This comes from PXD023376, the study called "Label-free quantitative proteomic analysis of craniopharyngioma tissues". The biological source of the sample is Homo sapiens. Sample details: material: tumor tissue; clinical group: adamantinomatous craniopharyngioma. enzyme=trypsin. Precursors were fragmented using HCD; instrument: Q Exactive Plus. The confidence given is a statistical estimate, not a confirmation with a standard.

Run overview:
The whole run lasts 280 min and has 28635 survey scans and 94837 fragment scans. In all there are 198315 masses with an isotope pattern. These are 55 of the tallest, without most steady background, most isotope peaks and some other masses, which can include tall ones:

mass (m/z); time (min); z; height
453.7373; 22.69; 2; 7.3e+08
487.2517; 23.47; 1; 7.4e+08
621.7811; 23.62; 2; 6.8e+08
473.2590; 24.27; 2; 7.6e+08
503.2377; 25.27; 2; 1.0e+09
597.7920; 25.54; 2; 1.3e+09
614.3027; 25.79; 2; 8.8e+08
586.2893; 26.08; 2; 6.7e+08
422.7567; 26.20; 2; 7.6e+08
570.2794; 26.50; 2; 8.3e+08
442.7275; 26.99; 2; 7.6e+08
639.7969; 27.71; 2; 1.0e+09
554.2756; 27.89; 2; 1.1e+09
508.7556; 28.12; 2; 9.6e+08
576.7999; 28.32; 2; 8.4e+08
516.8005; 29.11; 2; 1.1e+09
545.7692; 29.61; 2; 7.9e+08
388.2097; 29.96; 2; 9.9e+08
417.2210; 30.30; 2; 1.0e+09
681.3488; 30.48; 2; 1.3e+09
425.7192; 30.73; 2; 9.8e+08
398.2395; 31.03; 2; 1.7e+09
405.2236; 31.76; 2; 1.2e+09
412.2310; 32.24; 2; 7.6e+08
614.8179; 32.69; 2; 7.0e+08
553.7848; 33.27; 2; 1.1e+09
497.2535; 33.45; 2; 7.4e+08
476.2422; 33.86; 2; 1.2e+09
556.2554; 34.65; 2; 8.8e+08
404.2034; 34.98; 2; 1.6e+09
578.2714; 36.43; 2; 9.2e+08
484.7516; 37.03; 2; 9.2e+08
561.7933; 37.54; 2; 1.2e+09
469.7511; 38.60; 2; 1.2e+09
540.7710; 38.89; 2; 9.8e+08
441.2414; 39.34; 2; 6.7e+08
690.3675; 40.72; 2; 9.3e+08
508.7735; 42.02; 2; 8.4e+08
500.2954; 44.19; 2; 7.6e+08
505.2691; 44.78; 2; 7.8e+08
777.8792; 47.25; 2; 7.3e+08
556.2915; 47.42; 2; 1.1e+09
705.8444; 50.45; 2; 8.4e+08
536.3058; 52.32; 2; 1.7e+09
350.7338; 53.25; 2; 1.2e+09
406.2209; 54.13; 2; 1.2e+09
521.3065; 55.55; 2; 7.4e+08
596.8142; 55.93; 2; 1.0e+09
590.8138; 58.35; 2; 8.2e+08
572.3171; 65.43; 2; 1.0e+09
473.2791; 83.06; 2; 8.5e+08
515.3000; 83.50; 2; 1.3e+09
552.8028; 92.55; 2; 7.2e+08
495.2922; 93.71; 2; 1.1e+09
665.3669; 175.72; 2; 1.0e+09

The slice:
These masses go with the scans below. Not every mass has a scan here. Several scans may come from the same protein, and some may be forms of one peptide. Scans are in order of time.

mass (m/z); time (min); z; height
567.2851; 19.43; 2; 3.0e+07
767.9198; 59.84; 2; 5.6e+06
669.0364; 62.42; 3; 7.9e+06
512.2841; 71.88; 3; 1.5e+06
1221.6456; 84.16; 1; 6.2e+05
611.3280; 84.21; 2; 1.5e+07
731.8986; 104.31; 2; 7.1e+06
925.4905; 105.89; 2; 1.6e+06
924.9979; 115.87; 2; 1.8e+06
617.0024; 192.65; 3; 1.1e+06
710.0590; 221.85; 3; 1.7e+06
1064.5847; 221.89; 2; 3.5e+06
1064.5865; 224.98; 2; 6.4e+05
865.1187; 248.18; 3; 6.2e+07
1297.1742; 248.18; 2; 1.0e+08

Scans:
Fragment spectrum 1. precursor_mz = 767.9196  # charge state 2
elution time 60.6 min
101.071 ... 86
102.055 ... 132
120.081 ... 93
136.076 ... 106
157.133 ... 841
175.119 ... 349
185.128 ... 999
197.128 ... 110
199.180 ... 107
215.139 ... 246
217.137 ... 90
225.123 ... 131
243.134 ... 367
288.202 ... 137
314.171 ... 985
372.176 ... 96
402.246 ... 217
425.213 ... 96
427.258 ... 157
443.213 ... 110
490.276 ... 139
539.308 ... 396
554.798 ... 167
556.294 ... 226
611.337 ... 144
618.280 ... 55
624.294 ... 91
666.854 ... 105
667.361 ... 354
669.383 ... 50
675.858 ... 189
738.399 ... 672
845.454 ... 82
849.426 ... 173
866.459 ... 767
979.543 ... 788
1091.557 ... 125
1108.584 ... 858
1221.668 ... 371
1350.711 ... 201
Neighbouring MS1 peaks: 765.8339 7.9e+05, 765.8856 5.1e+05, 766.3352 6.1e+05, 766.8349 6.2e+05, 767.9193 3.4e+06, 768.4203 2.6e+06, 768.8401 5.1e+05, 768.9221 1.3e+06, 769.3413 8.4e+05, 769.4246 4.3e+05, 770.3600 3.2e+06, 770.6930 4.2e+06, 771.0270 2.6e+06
Peak labels: y1 175.119, y2 288.202, y3 402.246, y4 539.308, y5 667.361, y6 738.399, y7 866.459, y8 979.543, y8++ 490.276, y9 1108.584, y9++ 554.798, y10 1221.668, y10++ 611.337, y11 1350.711, y11++ 675.858, b2 185.128, b3 314.171, b4 427.258, b5 556.294, b6 669.383, y7-NH3 849.426, y9-NH3 1091.557, y11-H2O++ 666.854, a2 157.133, LE-CO internal 215.139, LE-H2O internal 225.123, LE internal 243.134, EIE internal 372.176, immonium Q 101.071, immonium E 102.055
Top candidate: ALEIELQAQHNLR
Assignment confidence: confident, 99%
Other contenders: none found
Protein: Keratin, type I cuticular Ha3-II (KRT33B, Q14525) (or a close relative)

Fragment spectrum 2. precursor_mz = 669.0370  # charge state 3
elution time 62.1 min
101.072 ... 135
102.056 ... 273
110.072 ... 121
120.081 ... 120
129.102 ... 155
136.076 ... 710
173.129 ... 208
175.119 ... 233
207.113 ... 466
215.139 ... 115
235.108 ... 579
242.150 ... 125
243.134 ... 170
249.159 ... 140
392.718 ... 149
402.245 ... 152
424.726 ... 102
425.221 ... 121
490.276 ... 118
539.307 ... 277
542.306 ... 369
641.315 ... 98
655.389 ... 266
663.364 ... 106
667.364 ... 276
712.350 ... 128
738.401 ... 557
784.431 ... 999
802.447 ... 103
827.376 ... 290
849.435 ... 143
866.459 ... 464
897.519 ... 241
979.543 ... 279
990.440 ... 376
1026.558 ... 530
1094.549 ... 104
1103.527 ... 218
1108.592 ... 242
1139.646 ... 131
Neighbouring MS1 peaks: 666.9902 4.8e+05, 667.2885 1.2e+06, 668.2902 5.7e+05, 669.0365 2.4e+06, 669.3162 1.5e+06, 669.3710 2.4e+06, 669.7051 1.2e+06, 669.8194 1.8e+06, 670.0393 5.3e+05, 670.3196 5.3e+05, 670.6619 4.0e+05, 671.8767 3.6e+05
Relative to scan 1, the neutral mass is about 470.26 Da heavier. Shared peaks include scan 1's y3, y4, y5, y6, y7, y8, y8++ and y9. Moved by the same mass: scan 1's b2 to 655.389 (b6 here), b3 to 784.431 (b7 here), b4 to 897.519 (b8 here), b5 to 1026.558 (b9 here), b6 to 1139.646 (b10 here).
Peak labels: y1 175.119, y3 402.245, y4 539.307, y5 667.364, y6 738.401, y7 866.459, y8 979.543, y8++ 490.276, y9 1108.592, b5 542.306, b6 655.389, b7 784.431, b7++ 392.718, b8 897.519, b9 1026.558, b10 1139.646, y7-NH3 849.435, y7-NH3++ 425.221, parent-NH3+++ 663.364, LE-CO internal 215.139, LQ internal 242.150, LE internal 243.134, immonium Q 101.072, immonium E 102.056, immonium H 110.072
Top candidate: RTVNALEIELQAQHNLR
Assignment confidence: confident, 99%
Other contenders: none found
Protein: Keratin, type I cuticular Ha3-II (KRT33B, Q14525) (or a close relative)
Probably co-isolated: YALYDATYETK, charge 2, m/z 669.32; its peaks: b2 235.108, y5 641.315, y6 712.350, y7 827.376, y8 990.440, y9 1103.527

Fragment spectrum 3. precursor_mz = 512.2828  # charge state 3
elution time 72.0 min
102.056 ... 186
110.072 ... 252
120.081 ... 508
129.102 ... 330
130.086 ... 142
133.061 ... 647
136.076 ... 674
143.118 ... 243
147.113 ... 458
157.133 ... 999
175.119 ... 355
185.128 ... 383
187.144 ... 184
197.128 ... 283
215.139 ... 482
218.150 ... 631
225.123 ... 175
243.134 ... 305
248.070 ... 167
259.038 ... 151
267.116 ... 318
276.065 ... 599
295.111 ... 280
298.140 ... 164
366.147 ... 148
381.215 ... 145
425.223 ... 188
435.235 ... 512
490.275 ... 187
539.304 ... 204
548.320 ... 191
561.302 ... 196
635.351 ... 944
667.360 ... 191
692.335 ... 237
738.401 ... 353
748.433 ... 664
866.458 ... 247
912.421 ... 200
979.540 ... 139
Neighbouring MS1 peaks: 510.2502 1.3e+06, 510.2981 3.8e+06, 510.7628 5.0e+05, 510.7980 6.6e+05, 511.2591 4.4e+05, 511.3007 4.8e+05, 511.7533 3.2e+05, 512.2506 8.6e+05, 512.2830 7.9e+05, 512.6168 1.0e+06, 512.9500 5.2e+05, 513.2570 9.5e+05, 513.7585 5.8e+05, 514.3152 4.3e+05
The same neutral mass as scan 1, in a different charge state, but 11 min later. Recurring here: that scan's b2, y1, y4, y5, y6, y7, y8 and y8++.
Peak labels: y1 175.119, y4 539.304, y5 667.360, y6 738.401, y7 866.458, y8 979.540, y8++ 490.275, b2 185.128, y7-NH3++ 425.223, a2 157.133, immonium E 102.056, immonium H 110.072
Top candidate: ALEIELQAQHNLR
Assignment confidence: confident, 99%
Other contenders: none found
Protein: Keratin, type I cuticular Ha3-II (KRT33B, Q14525) (or a close relative)

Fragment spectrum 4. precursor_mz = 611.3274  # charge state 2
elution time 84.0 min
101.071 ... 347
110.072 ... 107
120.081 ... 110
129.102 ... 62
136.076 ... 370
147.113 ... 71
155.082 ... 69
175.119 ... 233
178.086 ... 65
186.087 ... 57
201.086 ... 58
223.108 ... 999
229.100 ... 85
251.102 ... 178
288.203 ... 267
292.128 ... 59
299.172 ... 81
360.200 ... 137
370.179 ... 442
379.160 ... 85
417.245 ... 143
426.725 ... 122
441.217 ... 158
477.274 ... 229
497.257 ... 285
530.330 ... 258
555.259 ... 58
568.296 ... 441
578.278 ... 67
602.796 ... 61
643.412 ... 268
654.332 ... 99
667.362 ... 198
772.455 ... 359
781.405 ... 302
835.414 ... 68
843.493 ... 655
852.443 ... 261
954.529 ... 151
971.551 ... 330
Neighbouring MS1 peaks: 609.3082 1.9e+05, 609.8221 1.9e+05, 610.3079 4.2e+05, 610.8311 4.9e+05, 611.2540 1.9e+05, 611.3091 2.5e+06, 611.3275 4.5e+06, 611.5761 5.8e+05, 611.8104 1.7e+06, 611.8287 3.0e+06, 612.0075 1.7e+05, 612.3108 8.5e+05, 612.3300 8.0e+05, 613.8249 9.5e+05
Peak labels: y1 175.119, y2 288.203, y3 417.245, y4 530.330, y5 643.412, y6 772.455, y7 843.493, y8 971.551, b2 251.102, b3 379.160, y8-NH3 954.529, y8-H2O++ 477.274, a2 223.108, AE internal 201.086, YQ internal 292.128, immonium Q 101.071, immonium Y 136.076
Top candidate: SYQAEIIELR
Assignment confidence: confident, 99%
Other contenders: none found
Protein: Keratin, type I cuticular Ha3-II (KRT33B, Q14525) (or a close relative)

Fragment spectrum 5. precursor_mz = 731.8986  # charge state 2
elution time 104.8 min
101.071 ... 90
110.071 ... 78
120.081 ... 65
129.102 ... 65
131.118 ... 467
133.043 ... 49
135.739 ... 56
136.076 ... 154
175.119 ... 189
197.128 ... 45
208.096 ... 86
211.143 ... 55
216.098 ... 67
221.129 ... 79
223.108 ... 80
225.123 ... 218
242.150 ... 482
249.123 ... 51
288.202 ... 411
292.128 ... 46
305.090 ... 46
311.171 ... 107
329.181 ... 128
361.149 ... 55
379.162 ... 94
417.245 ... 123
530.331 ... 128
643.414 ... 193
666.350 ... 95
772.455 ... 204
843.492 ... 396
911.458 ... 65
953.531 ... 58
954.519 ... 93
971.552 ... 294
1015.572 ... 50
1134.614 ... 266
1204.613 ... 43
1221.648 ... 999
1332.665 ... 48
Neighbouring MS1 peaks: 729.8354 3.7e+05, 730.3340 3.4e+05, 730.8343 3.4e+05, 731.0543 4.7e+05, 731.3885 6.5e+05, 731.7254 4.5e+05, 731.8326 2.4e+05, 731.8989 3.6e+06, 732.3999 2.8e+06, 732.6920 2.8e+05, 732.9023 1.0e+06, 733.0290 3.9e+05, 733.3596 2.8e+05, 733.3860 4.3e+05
Compared with scan 4, the neutral mass is about 241.14 Da heavier. Shared peaks include scan 4's y1, y2, y3, y4, y5, y6, y7 and y8.
Peak labels: y1 175.119, y2 288.202, y3 417.245, y4 530.331, y5 643.414, y6 772.455, y7 843.492, y8 971.552, y9 1134.614, y10 1221.648, b2 242.150, b3 329.181, y8-NH3 954.519, y10-NH3 1204.613, y11-H2O++ 666.350, b2-NH3 225.123, b3-H2O 311.171, QS internal 216.098, YQ internal 292.128, QSY-H2O internal 361.149, QSY internal 379.162, immonium Q 101.071, immonium Y 136.076
Top candidate: LQSYQAEIIELR
Assignment confidence: confident, 99%
Other contenders: none found
Protein: Keratin, type I cuticular Ha3-II (KRT33B, Q14525) (or a close relative)

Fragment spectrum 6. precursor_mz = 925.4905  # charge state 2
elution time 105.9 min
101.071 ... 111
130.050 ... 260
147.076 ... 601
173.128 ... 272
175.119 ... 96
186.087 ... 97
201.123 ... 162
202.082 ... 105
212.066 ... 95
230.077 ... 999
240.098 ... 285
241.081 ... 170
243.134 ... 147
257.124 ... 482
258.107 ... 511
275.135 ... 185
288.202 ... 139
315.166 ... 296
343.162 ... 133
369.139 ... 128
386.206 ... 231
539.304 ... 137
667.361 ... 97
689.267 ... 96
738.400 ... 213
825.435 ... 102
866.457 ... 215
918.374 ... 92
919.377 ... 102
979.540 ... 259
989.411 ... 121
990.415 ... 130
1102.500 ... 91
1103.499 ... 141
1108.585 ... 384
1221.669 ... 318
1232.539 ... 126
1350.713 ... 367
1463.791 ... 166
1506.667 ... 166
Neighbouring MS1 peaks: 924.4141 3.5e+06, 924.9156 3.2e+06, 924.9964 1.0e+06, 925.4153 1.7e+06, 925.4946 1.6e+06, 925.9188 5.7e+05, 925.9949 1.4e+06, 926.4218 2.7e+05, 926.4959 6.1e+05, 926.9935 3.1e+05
Peak labels: -
Top candidate: no confident match

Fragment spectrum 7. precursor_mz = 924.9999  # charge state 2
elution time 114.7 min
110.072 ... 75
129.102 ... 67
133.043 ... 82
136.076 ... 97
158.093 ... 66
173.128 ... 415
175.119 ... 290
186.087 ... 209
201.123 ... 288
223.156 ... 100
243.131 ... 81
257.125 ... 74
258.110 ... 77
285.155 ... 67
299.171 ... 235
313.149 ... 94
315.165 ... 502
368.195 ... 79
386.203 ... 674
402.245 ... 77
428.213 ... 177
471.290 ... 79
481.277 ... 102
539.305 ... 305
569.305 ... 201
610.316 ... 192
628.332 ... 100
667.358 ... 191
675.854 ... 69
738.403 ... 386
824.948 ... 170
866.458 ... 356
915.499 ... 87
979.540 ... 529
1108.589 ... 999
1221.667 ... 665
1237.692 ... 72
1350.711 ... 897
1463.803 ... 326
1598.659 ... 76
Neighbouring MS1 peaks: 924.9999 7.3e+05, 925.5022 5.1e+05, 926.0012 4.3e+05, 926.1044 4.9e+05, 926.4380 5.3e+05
Against scan 2, the neutral mass is about 156.10 Da lighter. Recurring here: that scan's y1, y3, y4, y5, y6, y7, y8 and y9. Shifted by that mass: scan 2's b5 to 386.203 (b4 here), b7 to 628.332 (b6 here).
Peak labels: y1 175.119, y3 402.245, y4 539.305, y5 667.358, y6 738.403, y7 866.458, y8 979.540, y9 1108.589, y10 1221.667, y11 1350.711, y11++ 675.854, y12 1463.803, y14++ 824.948, b2 201.123, b3 315.165, b4 386.203, b6 628.332, y1-NH3 158.093, b4-H2O 368.195, b5-H2O 481.277, b6-H2O 610.316, a2 173.128, NA internal 186.087, LE internal 243.131, VNA internal 285.155, NAL internal 299.171, NALE internal 428.213, immonium H 110.072
Top candidate: TVNALEIELQAQHNLR
Assignment confidence: confident, 99%
Other contenders: none found
Protein: Keratin, type I cuticular Ha3-II (KRT33B, Q14525) (or a close relative)

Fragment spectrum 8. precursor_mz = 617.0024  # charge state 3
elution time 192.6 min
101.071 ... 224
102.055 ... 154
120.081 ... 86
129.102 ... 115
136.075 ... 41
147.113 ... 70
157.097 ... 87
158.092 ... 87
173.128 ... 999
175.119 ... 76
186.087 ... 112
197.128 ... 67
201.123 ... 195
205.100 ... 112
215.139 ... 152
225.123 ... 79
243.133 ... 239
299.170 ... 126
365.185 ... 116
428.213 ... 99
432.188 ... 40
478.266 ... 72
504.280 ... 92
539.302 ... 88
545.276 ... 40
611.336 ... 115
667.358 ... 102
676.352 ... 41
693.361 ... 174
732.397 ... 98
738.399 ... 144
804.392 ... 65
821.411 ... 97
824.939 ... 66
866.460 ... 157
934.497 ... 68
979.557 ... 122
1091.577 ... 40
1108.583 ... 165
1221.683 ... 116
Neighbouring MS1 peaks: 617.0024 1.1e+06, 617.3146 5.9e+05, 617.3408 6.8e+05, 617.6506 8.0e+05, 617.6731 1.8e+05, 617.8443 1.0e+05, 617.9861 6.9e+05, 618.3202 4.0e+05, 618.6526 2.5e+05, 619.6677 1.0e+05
Same neutral mass as scan 7, at another charge, but 78 min later. The peaks in common include scan 7's b2, y1, y4, y5, y6, y7, y9 and y14++.
Peak labels: y1 175.119, y4 539.302, y5 667.358, y6 738.399, y7 866.460, y9 1108.583, y10++ 611.336, y12++ 732.397, y14++ 824.939, b2 201.123, y1-NH3 158.092, a2 173.128, NA internal 186.087, LE-CO internal 215.139, LE-H2O internal 225.123, LE internal 243.133, NAL internal 299.170, NALE internal 428.213, immonium Q 101.071, immonium E 102.055
Top candidate: TVNALEIELQAQHNLR
Assignment confidence: confident, 99%
Other contenders: none found
Protein: Keratin, type I cuticular Ha3-II (KRT33B, Q14525) (or a close relative)

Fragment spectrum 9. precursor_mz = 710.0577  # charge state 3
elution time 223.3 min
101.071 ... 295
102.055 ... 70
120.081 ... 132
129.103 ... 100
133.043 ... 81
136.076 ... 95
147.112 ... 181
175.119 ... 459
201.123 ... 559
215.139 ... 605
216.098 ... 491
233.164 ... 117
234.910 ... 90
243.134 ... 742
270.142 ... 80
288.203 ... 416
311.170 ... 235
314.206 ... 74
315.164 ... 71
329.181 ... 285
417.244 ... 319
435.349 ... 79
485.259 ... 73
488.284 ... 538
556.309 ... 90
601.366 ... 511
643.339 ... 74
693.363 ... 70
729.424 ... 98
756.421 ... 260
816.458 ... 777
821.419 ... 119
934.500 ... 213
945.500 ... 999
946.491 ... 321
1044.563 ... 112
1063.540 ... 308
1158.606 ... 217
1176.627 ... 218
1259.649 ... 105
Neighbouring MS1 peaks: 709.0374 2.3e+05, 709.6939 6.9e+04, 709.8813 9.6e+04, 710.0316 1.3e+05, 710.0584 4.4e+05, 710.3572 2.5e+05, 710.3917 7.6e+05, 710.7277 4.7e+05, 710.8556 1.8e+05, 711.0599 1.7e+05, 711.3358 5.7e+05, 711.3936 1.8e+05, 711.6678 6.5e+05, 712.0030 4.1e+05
Peak labels: y1 175.119, y2 288.203, y3 417.244, y4 488.284, y5 601.366, y6 729.424, y7 816.458, y8 945.500, y9 1044.563, y10 1158.606, y11 1259.649, b2 201.123, b3 329.181, b5 556.309, b6 643.339, b7 756.421, b3-H2O 311.170, IT internal 215.139, SQ internal 216.098, EI internal 243.134, SLI internal 314.206, SQV internal 315.164, immonium Q 101.071, immonium E 102.055
Top candidate: LSQVQSLITNVESQLAEIR
Assignment confidence: confident, 99%
Other contenders: none found
Protein: Keratin, type I cuticular Ha3-II (KRT33B, Q14525) (or a close relative)

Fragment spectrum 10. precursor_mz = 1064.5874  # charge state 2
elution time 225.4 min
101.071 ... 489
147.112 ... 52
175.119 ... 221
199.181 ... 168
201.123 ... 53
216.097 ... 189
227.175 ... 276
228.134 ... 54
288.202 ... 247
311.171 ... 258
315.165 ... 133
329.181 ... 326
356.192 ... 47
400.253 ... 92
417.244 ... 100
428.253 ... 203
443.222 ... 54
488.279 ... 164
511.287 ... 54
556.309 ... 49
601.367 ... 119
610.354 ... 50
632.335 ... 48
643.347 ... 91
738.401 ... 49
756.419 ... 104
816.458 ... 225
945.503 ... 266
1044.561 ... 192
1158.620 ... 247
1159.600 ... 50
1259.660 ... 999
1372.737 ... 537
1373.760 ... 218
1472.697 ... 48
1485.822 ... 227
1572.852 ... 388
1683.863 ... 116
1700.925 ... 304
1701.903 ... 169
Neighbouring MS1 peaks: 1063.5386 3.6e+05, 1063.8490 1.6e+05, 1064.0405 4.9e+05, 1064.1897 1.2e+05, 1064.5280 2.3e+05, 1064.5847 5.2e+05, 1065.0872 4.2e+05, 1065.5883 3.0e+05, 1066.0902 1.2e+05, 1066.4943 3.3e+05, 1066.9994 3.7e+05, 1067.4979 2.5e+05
The same neutral mass as scan 9, in a different charge state, but 2 min later. Recurring here: scan 9's y3, y4, y5, y7, y8, y9, y10 and y11.
Peak labels: y1 175.119, y2 288.202, y3 417.244, y4 488.279, y5 601.367, y7 816.458, y8 945.503, y9 1044.561, y10 1158.620, y11 1259.660, y12 1372.737, y13 1485.822, y14 1572.852, y15 1700.925, b2 201.123, b3 329.181, b4 428.253, b5 556.309, b6 643.347, b7 756.419, y15-NH3 1683.863, b3-H2O 311.171, b7-H2O 738.401, a4 400.253, LI-CO internal 199.181, SQ internal 216.097, LI internal 227.175, QV internal 228.134, SQV internal 315.165, QVQ internal 356.192, SQVQ internal 443.222, immonium Q 101.071
Top candidate: LSQVQSLITNVESQLAEIR
Assignment confidence: confident, 99%
Other contenders: none found
Protein: Keratin, type I cuticular Ha3-II (KRT33B, Q14525) (or a close relative)

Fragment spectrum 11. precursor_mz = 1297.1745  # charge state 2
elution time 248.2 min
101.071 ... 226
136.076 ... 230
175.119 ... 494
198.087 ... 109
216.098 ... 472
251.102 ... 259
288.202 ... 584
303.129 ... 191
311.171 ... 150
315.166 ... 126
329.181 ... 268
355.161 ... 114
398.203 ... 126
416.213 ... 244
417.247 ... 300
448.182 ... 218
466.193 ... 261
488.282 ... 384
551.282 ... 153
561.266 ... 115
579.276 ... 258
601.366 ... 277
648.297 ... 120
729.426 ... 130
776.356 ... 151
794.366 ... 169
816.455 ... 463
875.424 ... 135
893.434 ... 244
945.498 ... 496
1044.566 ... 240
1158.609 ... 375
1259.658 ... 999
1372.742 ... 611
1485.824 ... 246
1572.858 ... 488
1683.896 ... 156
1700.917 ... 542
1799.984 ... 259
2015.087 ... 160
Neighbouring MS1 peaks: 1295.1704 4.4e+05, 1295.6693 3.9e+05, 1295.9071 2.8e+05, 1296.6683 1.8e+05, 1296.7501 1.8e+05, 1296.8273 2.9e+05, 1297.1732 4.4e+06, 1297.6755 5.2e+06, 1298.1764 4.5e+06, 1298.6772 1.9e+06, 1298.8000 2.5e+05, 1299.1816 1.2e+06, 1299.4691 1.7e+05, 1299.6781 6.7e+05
Against scan 10, this peptide measures about 465.17 Da heavier. Shared peaks include scan 10's y8, y9, y10, y11, y12, y13, y14 and y15. Shifted by that mass: scan 10's b3 to 794.366 (b7 here), b4 to 893.434 (b8 here).
Peak labels: y1 175.119, y2 288.202, y3 417.247, y4 488.282, y5 601.366, y6 729.426, y7 816.455, y8 945.498, y9 1044.566, y10 1158.609, y11 1259.658, y12 1372.742, y13 1485.824, y14 1572.858, y15 1700.917, y16 1799.984, y18 2015.087, b2 251.102, b4 466.193, b5 579.276, b7 794.366, b8 893.434, y15-NH3 1683.896, b4-H2O 448.182, b5-H2O 561.266, b6-H2O 648.297, b7-H2O 776.356, b8-H2O 875.424, a5 551.282, SQ-H2O internal 198.087, SQ internal 216.098, SSQ internal 303.129, SQL-H2O internal 311.171, SQV internal 315.166, SQL internal 329.181, SSQL internal 416.213, immonium Q 101.071, immonium Y 136.076
Top candidate: YSSQLSQVQSLITNVESQLAEIR
Assignment confidence: confident, 99%
Other contenders: none found
Protein: Keratin, type I cuticular Ha3-II (KRT33B, Q14525) (or a close relative)

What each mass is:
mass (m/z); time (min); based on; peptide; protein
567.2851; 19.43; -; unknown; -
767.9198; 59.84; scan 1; ALEIELQAQHNLR; KRT33B (or a close relative)
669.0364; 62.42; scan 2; RTVNALEIELQAQHNLR; KRT33B (or a close relative)
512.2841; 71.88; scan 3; ALEIELQAQHNLR; KRT33B (or a close relative)
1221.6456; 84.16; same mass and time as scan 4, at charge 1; SYQAEIIELR; KRT33B (or a close relative)
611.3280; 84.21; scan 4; SYQAEIIELR; KRT33B (or a close relative)
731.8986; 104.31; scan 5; LQSYQAEIIELR; KRT33B (or a close relative)
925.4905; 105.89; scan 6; unknown; -
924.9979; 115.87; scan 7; TVNALEIELQAQHNLR; KRT33B (or a close relative)
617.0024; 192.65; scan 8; TVNALEIELQAQHNLR; KRT33B (or a close relative)
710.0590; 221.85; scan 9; LSQVQSLITNVESQLAEIR; KRT33B (or a close relative)
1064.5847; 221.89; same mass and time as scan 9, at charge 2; LSQVQSLITNVESQLAEIR; KRT33B (or a close relative)
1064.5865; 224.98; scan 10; LSQVQSLITNVESQLAEIR; KRT33B (or a close relative)
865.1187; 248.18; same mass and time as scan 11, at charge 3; YSSQLSQVQSLITNVESQLAEIR; KRT33B (or a close relative)
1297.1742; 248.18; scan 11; YSSQLSQVQSLITNVESQLAEIR; KRT33B (or a close relative)

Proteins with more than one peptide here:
- Scans 1, 2, 3, 4, 5, 7, 8, 9, 10 and 11: 7 peptides of Keratin, type I cuticular Ha3-II (KRT33B, Q14525). These scans cover residues 265-293 and 307-329 of its 404 residues. Each could also come from a close relative.